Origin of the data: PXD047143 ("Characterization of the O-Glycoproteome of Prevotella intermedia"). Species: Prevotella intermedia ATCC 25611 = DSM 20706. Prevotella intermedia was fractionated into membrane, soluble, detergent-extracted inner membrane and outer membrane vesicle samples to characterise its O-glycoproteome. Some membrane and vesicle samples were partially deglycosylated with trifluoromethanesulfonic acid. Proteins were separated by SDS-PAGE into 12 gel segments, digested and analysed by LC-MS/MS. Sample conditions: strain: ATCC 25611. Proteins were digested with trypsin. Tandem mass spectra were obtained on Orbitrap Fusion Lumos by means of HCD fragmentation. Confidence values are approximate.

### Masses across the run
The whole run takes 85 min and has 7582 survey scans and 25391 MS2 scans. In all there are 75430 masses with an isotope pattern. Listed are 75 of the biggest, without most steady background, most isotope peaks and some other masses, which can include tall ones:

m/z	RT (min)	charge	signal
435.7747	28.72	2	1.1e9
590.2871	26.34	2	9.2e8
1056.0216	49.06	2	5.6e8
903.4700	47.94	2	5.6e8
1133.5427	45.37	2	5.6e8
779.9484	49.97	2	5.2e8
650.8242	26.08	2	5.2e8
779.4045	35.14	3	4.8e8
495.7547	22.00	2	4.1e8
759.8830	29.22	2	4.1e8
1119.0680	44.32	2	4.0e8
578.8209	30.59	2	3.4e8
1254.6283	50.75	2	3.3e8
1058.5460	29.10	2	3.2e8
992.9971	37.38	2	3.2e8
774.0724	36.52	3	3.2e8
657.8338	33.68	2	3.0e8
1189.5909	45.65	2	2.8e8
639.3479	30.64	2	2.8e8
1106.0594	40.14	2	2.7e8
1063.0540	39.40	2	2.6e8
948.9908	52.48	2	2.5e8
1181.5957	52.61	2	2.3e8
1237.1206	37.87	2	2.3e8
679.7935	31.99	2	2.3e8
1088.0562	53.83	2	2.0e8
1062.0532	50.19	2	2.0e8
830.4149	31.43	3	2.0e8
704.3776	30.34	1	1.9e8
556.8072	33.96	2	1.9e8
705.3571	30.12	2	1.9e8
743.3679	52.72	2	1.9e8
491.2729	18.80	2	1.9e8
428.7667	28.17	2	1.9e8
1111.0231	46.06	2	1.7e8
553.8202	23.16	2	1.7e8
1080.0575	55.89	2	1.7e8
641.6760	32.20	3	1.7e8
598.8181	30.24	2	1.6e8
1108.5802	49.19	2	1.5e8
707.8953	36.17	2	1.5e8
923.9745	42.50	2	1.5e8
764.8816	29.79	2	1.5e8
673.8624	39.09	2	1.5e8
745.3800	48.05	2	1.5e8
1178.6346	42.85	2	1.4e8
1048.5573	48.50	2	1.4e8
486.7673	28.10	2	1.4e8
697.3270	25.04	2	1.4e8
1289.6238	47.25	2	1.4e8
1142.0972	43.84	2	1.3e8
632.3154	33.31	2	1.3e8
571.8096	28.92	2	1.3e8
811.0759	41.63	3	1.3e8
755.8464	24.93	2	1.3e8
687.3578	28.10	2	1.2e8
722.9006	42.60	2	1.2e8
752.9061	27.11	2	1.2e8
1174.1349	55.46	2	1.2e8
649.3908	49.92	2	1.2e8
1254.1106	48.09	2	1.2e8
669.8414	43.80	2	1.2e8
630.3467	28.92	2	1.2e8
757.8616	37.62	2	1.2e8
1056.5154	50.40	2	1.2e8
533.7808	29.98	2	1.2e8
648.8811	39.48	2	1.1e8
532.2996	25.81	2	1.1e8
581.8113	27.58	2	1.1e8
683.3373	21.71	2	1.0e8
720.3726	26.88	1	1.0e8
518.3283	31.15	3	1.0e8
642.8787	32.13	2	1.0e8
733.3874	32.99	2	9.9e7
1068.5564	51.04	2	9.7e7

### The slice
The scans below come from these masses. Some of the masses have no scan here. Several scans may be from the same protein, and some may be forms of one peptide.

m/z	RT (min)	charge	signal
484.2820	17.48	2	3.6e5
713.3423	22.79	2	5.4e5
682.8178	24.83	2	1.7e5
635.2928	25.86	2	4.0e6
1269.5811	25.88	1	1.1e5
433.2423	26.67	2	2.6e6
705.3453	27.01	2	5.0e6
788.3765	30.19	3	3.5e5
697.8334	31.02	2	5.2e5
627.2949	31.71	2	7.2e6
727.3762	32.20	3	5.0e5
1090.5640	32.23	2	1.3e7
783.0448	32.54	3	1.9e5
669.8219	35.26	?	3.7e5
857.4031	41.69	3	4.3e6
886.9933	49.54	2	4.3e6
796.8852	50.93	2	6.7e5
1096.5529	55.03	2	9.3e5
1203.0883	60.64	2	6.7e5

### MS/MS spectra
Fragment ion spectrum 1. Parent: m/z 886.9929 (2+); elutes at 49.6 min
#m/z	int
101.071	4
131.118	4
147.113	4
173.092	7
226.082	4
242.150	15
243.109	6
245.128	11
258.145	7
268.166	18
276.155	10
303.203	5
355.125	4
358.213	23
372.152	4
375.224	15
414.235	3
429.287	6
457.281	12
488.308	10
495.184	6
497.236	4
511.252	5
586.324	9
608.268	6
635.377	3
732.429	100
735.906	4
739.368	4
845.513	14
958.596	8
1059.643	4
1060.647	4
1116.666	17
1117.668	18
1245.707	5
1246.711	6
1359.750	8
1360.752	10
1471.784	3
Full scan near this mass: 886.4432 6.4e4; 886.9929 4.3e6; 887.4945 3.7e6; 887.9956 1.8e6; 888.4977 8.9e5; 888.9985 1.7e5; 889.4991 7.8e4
Leading candidate: ATIQNEGTLIPFLVEK (99%)
Explained peaks: 101.071 [imm. Q], 147.113 [y1], 173.092 [b2], 242.150 [int. IQ], 243.109 [int. QN], 245.128 [int. PF], 258.145 [y2-H2O], 268.166 [b3-H2O], 276.155 [y2], 358.213 [int. IPF], 372.152 [int. QNE], 375.224 [y3], 414.235 [b4], 457.281 [int. PFLV], 488.308 [y4], 511.252 [b5-NH3], 586.324 [int. PFLVE], 635.377 [y5], 732.429 [y6], 845.513 [y7], 958.596 [y8], 1059.643 [y9], 1060.647 [y9 isotope], 1116.666 [y10], 1117.668 [y10 isotope], 1245.707 [y11], 1246.711 [y11 isotope], 1359.750 [y12], 1360.752 [y12 isotope]

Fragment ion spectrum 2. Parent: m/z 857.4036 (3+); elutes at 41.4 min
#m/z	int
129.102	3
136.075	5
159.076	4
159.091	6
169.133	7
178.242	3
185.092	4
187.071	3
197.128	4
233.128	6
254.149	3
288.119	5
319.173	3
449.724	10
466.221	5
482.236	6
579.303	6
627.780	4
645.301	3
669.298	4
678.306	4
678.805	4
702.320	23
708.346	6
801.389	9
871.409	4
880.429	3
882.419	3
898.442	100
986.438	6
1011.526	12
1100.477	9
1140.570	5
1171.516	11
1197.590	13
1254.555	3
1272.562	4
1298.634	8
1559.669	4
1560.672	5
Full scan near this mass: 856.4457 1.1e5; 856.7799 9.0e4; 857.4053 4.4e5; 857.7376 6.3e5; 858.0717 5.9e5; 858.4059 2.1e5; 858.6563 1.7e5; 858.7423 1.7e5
Leading candidate: WAAHIEYN[Deamidated]GGATTGELPVGYYGSR (99%)
Explained peaks: 136.075 [imm. Y], 159.076 [int. TG], 159.091 [imm. W], 169.133 [int. PV-CO], 187.071 [int. GE], 197.128 [int. PV], 254.149 [int. PVG], 288.119 [int. TGE], 319.173 [y3], 449.724 [y8++], 466.221 [b4], 482.236 [y4], 579.303 [b5], 627.780 [b12-H2O++], 645.301 [y5], 678.306 [b13-H2O++], 678.805 [b13-H2O++ isotope], 702.320 [y6], 708.346 [b6], 801.389 [y7], 871.409 [b7], 880.429 [y8-H2O], 898.442 [y8], 986.438 [b8], 1011.526 [y9], 1100.477 [b10], 1140.570 [y10], 1171.516 [b11], 1197.590 [y11], 1254.555 [b12-H2O], 1272.562 [b12], 1298.634 [y12], 1559.669 [b15], 1560.672 [b15 isotope]

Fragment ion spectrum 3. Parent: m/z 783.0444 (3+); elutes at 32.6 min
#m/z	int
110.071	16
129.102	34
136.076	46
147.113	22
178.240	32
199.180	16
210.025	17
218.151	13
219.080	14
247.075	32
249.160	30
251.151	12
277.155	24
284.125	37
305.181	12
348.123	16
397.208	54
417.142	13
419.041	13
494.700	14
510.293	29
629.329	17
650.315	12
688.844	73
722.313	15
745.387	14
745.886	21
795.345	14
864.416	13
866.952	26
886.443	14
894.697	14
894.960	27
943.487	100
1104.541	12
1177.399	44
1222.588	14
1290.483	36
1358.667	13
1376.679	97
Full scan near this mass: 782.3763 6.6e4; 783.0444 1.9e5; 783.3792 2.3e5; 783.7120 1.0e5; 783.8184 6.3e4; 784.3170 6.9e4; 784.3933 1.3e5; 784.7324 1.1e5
Leading candidate: MDTNPGELIPEEYRKP[Oxidation]GEGAK (35%)
Explained peaks: 129.102 [y1-H2O], 136.076 [imm. Y], 147.113 [y1], 218.151 [y2], 219.080 [a2], 247.075 [b2], 284.125 [int. PGE], 348.123 [b3], 397.208 [int. PGEL], 510.293 [int. PGELI], 688.844 [y12++], 745.387 [y13++], 745.886 [y13++ isotope], 886.443 [y16-NH3++], 894.960 [y16++], 943.487 [y17++], 1358.667 [y12-H2O], 1376.679 [y12]

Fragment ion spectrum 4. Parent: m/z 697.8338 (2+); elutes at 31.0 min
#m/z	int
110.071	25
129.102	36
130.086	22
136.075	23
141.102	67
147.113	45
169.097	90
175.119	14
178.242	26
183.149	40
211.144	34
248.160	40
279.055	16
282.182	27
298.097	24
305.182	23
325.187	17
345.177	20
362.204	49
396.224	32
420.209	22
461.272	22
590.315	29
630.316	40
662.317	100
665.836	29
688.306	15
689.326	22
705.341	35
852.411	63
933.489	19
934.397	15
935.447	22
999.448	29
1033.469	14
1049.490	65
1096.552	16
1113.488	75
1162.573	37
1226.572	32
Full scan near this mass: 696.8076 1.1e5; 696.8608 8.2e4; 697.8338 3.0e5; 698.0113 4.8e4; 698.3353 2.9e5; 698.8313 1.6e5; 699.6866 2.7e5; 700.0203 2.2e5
Leading candidate: APLNM[Oxidation]FDEVNTK (99%)
Explained peaks: 129.102 [y1-H2O], 130.086 [y1-NH3], 141.102 [a2], 147.113 [y1], 169.097 [b2], 183.149 [int. PL-CO], 211.144 [int. PL], 248.160 [y2], 282.182 [b3], 325.187 [int. PLN], 345.177 [y3-NH3], 362.204 [y3], 396.224 [b4], 461.272 [y4], 590.315 [y5], 630.316 [y11-CH4SO++], 662.317 [y11++], 665.836 [p-CH4SO++], 689.326 [p-NH3++], 705.341 [y6], 852.411 [y7], 934.397 [b8], 935.447 [y8-CH4SO], 999.448 [y8], 1033.469 [b9], 1049.490 [y9-CH4SO], 1113.488 [y9], 1162.573 [y10-CH4SO], 1226.572 [y10]

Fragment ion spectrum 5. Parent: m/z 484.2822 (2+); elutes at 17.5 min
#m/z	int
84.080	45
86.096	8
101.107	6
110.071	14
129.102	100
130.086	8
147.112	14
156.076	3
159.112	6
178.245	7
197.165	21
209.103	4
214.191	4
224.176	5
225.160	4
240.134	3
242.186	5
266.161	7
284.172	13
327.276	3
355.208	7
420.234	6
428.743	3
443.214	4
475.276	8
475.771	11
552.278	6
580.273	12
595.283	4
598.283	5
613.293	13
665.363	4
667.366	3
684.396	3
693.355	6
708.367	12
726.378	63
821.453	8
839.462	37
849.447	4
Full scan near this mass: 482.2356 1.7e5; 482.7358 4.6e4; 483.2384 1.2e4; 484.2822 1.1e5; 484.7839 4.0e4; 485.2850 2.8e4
Leading candidate: KILEEAHK (99%)
Explained peaks: 84.080 [imm. K-NH3], 86.096 [imm. L/I], 101.107 [a1], 110.071 [imm. H], 129.102 [y1-H2O], 130.086 [y1-NH3], 147.112 [y1], 209.103 [int. AH], 214.191 [a2], 224.176 [b2-H2O], 225.160 [b2-NH3], 242.186 [b2], 266.161 [y2-H2O], 284.172 [y2], 327.276 [a3], 355.208 [y3], 420.234 [y7++], 443.214 [int. LEEA], 475.276 [p-H2O++], 475.771 [p-NH3++], 595.283 [y5-H2O], 613.293 [y5], 667.366 [b6-NH3], 684.396 [b6], 708.367 [y6-H2O], 726.378 [y6], 821.453 [b7], 839.462 [y7]

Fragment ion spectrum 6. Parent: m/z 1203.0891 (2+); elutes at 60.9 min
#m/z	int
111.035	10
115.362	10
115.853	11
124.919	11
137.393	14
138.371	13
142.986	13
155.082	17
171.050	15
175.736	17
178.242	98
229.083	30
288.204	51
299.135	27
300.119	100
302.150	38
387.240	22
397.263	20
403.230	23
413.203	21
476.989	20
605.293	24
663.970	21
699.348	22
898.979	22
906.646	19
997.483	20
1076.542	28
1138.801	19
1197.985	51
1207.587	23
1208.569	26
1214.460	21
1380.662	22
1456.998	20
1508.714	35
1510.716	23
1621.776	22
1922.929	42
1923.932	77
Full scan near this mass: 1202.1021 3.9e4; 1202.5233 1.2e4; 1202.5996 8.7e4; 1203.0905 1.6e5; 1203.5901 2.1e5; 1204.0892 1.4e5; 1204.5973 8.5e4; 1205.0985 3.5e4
Leading candidate: FLGFHPFLDNFTQGSFFDLR (45%)
Explained peaks: 288.204 [y2], 403.230 [y3], 699.348 [b6], 1621.776 [b14], 1922.929 [y16-H2O], 1923.932 [y16-NH3]

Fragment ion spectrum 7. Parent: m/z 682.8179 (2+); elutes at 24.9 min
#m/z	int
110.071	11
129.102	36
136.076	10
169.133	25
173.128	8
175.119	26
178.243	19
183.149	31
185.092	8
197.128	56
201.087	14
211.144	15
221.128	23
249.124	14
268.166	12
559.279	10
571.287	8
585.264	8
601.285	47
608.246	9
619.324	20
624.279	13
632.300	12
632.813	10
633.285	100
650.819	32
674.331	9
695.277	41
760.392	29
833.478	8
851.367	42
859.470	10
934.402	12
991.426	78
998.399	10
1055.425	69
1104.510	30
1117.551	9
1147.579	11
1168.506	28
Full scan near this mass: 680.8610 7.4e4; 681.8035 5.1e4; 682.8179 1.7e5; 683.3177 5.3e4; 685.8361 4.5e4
Leading candidate: VPIGM[Oxidation]GVSC[Carbamidomethyl]SADR (99%)
Explained peaks: 169.133 [a2], 175.119 [y1], 183.149 [int. PI-CO], 197.128 [b2], 211.144 [int. PI], 268.166 [int. PIG], 571.287 [b6], 601.285 [y12-CH4SO++], 608.246 [y5], 624.279 [y12-H2O++], 633.285 [y12++], 650.819 [p-CH4SO++], 695.277 [y6], 851.367 [y8], 934.402 [y9-CH4SO], 991.426 [y10-CH4SO], 998.399 [y9], 1055.425 [y10], 1104.510 [y11-CH4SO], 1168.506 [y11]

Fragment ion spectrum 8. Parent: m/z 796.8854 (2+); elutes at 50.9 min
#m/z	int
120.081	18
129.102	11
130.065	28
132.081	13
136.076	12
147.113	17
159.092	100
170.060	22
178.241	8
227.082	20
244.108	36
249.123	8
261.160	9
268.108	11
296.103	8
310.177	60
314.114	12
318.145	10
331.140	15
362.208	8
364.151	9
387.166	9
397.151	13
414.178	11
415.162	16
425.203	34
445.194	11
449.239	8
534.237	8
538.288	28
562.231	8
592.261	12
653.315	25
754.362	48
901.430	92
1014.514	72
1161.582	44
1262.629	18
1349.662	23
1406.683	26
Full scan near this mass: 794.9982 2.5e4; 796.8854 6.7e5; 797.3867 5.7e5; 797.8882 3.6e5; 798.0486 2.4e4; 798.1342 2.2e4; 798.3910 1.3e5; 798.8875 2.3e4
Leading candidate: WGSTFLFTDIDYK (99%)
Explained peaks: 120.081 [imm. F], 129.102 [y1-H2O], 136.076 [imm. Y], 147.113 [y1], 159.092 [imm. W], 244.108 [b2], 249.123 [int. TF], 261.160 [int. FL], 310.177 [y2], 331.140 [b3], 362.208 [int. TFL], 364.151 [int. FTD], 414.178 [b4-H2O], 425.203 [y3], 445.194 [int. TDID], 449.239 [int. STFL], 538.288 [y4], 653.315 [y5], 754.362 [y6], 901.430 [y7], 1014.514 [y8], 1161.582 [y9], 1262.629 [y10], 1349.662 [y11], 1406.683 [y12]

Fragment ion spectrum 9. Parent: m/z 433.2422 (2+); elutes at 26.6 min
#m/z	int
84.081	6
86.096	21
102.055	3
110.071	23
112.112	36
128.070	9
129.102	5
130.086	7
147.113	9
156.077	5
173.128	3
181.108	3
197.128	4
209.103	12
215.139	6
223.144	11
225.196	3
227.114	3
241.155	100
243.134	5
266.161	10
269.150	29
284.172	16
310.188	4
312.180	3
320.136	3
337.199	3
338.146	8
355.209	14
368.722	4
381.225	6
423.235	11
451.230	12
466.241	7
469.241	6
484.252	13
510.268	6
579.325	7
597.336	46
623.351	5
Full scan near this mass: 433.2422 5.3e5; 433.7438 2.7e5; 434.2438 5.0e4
Leading candidate: [Delta:H(2)C(2)]-IELEAHK (50%); alternatively [Delta:H(2)C(2)]-ILEEAHK (25%)
The peaks leave doubt about the order of one residue pair.
Explained peaks (top candidate): 84.081 [imm. K-NH3], 86.096 [imm. L/I], 102.055 [imm. E], 110.071 [imm. H], 112.112 [a1], 129.102 [y1-H2O], 130.086 [y1-NH3], 147.113 [y1], 181.108 [int. AH-CO], 209.103 [int. AH], 215.139 [int. EL-CO], 241.155 [a2], 243.134 [int. EL], 266.161 [y2-H2O], 269.150 [b2], 284.172 [y2], 320.136 [int. EAH-H2O], 337.199 [y3-H2O], 338.146 [int. EAH], 355.209 [y3], 451.230 [int. LEAH], 466.241 [y4-H2O], 484.252 [y4], 579.325 [y5-H2O], 597.336 [y5]

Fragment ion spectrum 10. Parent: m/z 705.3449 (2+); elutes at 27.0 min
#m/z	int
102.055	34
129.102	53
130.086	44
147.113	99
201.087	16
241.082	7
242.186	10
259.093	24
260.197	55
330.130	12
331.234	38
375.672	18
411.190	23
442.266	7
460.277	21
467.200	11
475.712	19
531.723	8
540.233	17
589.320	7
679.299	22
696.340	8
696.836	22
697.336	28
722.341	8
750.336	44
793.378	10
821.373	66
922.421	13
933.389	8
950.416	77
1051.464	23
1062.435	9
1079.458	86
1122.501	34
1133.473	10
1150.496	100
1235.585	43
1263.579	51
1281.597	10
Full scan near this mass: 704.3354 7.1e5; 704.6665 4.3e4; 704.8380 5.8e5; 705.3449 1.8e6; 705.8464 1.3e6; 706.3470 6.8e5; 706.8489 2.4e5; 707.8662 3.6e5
Leading candidate: RYNMNAAEEALK (99%)
Explained peaks: 102.055 [imm. E], 129.102 [y1-H2O], 130.086 [y1-NH3], 147.113 [y1], 201.087 [int. AE], 241.082 [int. EE-H2O], 242.186 [y2-H2O], 259.093 [int. EE], 260.197 [y2], 330.130 [int. AEE], 331.234 [y3], 375.672 [b6++], 411.190 [b7++], 442.266 [y4-H2O], 460.277 [y4], 467.200 [b8-NH3++], 475.712 [b8++], 531.723 [b9-NH3++], 540.233 [b9++], 589.320 [y5], 679.299 [b5], 696.340 [p-H2O++], 696.836 [p-NH3++], 697.336 [p-NH3++ isotope], 722.341 [a6], 750.336 [b6], 793.378 [a7], 821.373 [b7], 922.421 [a8], 933.389 [b8-NH3], 950.416 [b8], 1051.464 [a9], 1062.435 [b9-NH3], 1079.458 [b9], 1122.501 [a10], 1133.473 [b10-NH3], 1150.496 [b10], 1235.585 [y11-H2O], 1263.579 [b11]

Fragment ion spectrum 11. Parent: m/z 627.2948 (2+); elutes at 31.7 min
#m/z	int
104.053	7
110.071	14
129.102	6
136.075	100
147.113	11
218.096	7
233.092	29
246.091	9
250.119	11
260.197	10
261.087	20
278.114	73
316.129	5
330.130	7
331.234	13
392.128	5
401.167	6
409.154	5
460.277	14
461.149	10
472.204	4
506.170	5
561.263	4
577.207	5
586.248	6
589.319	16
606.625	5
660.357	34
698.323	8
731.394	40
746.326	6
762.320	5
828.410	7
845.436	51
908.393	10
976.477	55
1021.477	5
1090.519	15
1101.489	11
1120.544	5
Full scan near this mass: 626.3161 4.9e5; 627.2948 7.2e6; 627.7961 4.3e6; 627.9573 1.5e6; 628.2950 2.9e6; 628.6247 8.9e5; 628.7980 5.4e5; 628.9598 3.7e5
Against scan 10, the neutral mass is about 156.10 Da lighter. The peaks in common include scan 10's y1, y2, y3, y4 and y5.
Leading candidate: YNMNAAEEALK (99%)
Explained peaks: 104.053 [imm. M], 129.102 [y1-H2O], 136.075 [imm. Y], 147.113 [y1], 218.096 [int. NM-CO], 246.091 [int. NM], 250.119 [a2], 260.197 [y2], 261.087 [b2-NH3], 278.114 [b2], 330.130 [int. AEE], 331.234 [y3], 392.128 [b3-NH3], 401.167 [int. AAEE], 409.154 [b3], 460.277 [y4], 506.170 [b4-NH3], 577.207 [b5-NH3], 589.319 [y5], 660.357 [y6], 731.394 [y7], 828.410 [y8-NH3], 845.436 [y8], 976.477 [y9], 1090.519 [y10]

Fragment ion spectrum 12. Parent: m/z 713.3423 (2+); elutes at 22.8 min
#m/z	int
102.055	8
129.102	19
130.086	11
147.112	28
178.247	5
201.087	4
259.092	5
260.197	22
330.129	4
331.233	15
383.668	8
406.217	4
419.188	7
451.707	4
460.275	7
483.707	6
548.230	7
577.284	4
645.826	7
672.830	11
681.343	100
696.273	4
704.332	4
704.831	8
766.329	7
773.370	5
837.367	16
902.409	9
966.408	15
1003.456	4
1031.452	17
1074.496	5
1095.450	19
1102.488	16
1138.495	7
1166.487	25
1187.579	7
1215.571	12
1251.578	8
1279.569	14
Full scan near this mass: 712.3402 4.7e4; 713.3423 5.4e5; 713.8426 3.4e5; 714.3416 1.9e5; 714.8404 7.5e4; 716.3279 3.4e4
Relative to scan 10, this peptide measures about 15.99 Da heavier. Recurring here: scan 10's y1, y2, y3 and y4. Moved by the same mass, divided by the ion's charge: scan 10's b6 to 766.329, b6++ to 383.668, b7 to 837.367, b7++ to 419.188, b8 to 966.408.
Leading candidate: RYNM[Oxidation]NAAEEALK (99%)
Explained peaks: 102.055 [imm. E], 129.102 [y1-H2O], 130.086 [y1-NH3], 147.112 [y1], 201.087 [int. AE], 259.092 [int. EE], 260.197 [y2], 330.129 [int. AEE], 331.233 [y3], 383.668 [b6++], 406.217 [a3], 419.188 [b7++], 460.275 [y4], 483.707 [b8++], 548.230 [b9++], 681.343 [p-CH4SO++], 704.332 [p-H2O++], 704.831 [p-NH3++], 766.329 [b6], 773.370 [b7-CH4SO], 837.367 [b7], 902.409 [b8-CH4SO], 966.408 [b8], 1031.452 [b9-CH4SO], 1095.450 [b9], 1102.488 [b10-CH4SO], 1138.495 [a10], 1166.487 [b10], 1215.571 [b11-CH4SO], 1251.578 [a11], 1279.569 [b11]

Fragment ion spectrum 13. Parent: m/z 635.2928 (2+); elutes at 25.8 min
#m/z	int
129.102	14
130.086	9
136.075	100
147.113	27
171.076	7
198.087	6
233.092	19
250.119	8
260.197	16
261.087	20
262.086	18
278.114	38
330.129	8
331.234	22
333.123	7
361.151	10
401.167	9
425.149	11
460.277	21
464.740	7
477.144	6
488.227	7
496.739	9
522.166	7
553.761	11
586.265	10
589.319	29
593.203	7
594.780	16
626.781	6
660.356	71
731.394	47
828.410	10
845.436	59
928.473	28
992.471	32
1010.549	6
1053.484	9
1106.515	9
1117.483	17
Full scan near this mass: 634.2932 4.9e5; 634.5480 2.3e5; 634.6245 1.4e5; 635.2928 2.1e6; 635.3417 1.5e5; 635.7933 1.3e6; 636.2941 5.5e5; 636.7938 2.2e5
Against scan 11, the neutral mass is about 16.00 Da heavier. The peaks in common include scan 11's y1, y2, y3, y4, y5, y6, y7 and y8. Moved by the same mass: scan 11's b3 to 425.149, y9 to 992.471, y10 to 1106.515.
Leading candidate: YNM[Oxidation]NAAEEALK (99%)
Explained peaks: 129.102 [y1-H2O], 130.086 [y1-NH3], 136.075 [imm. Y], 147.113 [y1], 250.119 [a2], 260.197 [y2], 261.087 [b2-NH3], 262.086 [int. NM[Oxidation]], 278.114 [b2], 330.129 [int. AEE], 331.234 [y3], 333.123 [int. M[Oxidation]NA], 361.151 [b3-CH4SO], 401.167 [int. AAEE], 425.149 [b3], 460.277 [y4], 464.740 [y9-CH4SO++], 488.227 [y9-NH3++], 496.739 [y9++], 522.166 [b4-NH3], 553.761 [y10++], 589.319 [y5], 593.203 [b5-NH3], 626.781 [p-NH3++], 660.356 [y6], 731.394 [y7], 828.410 [y8-NH3], 845.436 [y8], 928.473 [y9-CH4SO], 992.471 [y9], 1106.515 [y10]

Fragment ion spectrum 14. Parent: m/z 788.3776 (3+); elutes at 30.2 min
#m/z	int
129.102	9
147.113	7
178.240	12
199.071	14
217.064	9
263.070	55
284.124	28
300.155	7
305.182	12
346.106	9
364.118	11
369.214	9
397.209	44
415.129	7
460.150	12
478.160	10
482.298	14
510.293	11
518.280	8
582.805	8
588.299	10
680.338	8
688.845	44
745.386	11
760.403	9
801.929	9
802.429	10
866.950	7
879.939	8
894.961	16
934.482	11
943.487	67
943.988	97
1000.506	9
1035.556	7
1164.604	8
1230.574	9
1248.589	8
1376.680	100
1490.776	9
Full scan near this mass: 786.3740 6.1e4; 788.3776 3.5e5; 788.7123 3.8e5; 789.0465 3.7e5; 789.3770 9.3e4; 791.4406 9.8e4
Leading candidate: M[Oxidation]DTNPGELIPEEYRKP[Oxidation]GEGAK (30%)
Explained peaks: 129.102 [y1-H2O], 147.113 [y1], 199.071 [b2-CH4SO], 263.070 [b2], 284.124 [int. PGE], 300.155 [int. GEL], 346.106 [b3-H2O], 364.118 [b3], 397.209 [int. PGEL], 460.150 [b4-H2O], 478.160 [b4], 510.293 [int. PGELI], 680.338 [y12-NH3++], 688.845 [y12++], 745.386 [y13++], 801.929 [y14++], 802.429 [y14++ isotope], 894.961 [y16++], 934.482 [y17-H2O++], 943.487 [y17++], 943.988 [y17++ isotope], 1000.506 [y18++], 1376.680 [y12]

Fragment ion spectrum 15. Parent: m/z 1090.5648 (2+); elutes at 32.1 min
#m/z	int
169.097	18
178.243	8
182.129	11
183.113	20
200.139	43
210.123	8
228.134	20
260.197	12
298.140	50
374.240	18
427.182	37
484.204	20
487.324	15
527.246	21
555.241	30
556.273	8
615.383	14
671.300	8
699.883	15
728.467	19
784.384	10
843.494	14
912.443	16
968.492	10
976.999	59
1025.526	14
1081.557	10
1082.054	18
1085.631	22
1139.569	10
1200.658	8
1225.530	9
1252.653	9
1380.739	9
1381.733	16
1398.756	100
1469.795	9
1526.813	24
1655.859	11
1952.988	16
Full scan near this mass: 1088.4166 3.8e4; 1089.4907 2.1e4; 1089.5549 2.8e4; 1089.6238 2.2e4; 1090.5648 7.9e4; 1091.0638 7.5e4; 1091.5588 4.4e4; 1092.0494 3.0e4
Leading candidate: QVPAEEGAPTDNKDIQLNLK (99%)
Explained peaks: 169.097 [int. PA], 200.139 [a2], 210.123 [b2-H2O], 228.134 [b2], 260.197 [y2], 298.140 [int. PAE], 374.240 [y3], 427.182 [int. PAEE], 484.204 [int. PAEEG], 487.324 [y4], 555.241 [int. PAEEGA], 556.273 [int. PTDNK], 615.383 [y5], 671.300 [int. PTDNKD], 699.883 [y12++], 728.467 [y6], 843.494 [y7], 968.492 [y18-NH3++], 976.999 [y18++], 1081.557 [p-H2O++], 1082.054 [p-NH3++], 1085.631 [y9], 1200.658 [y10], 1380.739 [y12-H2O], 1381.733 [y12-NH3], 1398.756 [y12], 1469.795 [y13], 1526.813 [y14], 1655.859 [y15], 1952.988 [y18]

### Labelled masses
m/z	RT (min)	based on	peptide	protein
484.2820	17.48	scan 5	KILEEAHK	Fumarate hydratase class I (A0A2M8TSB0)
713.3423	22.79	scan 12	RYNM[Oxidation]NAAEEALK	UPF0597 protein CLI71_04110 (A0A2A6EGP1)
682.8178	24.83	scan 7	VPIGM[Oxidation]GVSC[Carbamidomethyl]SADR	Fumarate hydratase class I (A0A2M8TSB0)
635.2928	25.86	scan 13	YNM[Oxidation]NAAEEALK	UPF0597 protein CLI71_04110 (A0A2A6EGP1)
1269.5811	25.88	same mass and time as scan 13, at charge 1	YNM[Oxidation]NAAEEALK	UPF0597 protein CLI71_04110 (A0A2A6EGP1)
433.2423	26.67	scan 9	[Delta:H(2)C(2)]-IELEAHK (uncertain)	-
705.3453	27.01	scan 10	RYNMNAAEEALK	UPF0597 protein CLI71_04110 (A0A2A6EGP1)
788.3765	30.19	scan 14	M[Oxidation]DTNPGELIPEEYRKP[Oxidation]GEGAK (only a guess)	Fumarate hydratase class I (A0A2M8TSB0), if the peptide is right
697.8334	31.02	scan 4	APLNM[Oxidation]FDEVNTK	Fumarate hydratase class I (A0A2M8TSB0)
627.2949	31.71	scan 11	YNMNAAEEALK	UPF0597 protein CLI71_04110 (A0A2A6EGP1)
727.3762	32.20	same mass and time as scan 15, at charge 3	QVPAEEGAPTDNKDIQLNLK	UPF0597 protein CLI71_04110 (A0A2A6EGP1)
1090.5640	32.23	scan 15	QVPAEEGAPTDNKDIQLNLK	UPF0597 protein CLI71_04110 (A0A2A6EGP1)
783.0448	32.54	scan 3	MDTNPGELIPEEYRKP[Oxidation]GEGAK (only a guess)	Fumarate hydratase class I (A0A2M8TSB0), if the peptide is right
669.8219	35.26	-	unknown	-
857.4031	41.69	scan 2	WAAHIEYN[Deamidated]GGATTGELPVGYYGSR	DUF5020 domain-containing protein (A0A246ETV7)
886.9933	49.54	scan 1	ATIQNEGTLIPFLVEK	Fumarate hydratase class I (A0A2M8TSB0)
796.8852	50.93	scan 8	WGSTFLFTDIDYK	DUF5020 domain-containing protein (A0A246ETV7)
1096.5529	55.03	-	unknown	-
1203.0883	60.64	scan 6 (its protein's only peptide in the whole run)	FLGFHPFLDNFTQGSFFDLR (only a guess)	recO, if the peptide is right (rests on one peptide)

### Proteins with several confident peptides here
- Scans 1, 4, 5 and 7: 4 peptides of Fumarate hydratase class I (CTM58_01140, A0A2M8TSB0). These scans cover residues 148-159, 199-214, 274-281 and 309-321 of its 547 residues. Scans 3 and 14 may belong here too.
- Scans 2 and 8: 2 peptides of DUF5020 domain-containing protein (CTM53_01600, A0A246ETV7). These scans cover residues 55-67 and 90-113 of its 249 residues.
- Scans 10, 11, 12, 13 and 15: 3 peptides of UPF0597 protein CLI71_04110 (CLI71_04110, A0A2A6EGP1). These scans cover residues 163-182 and 204-215 of its 432 residues.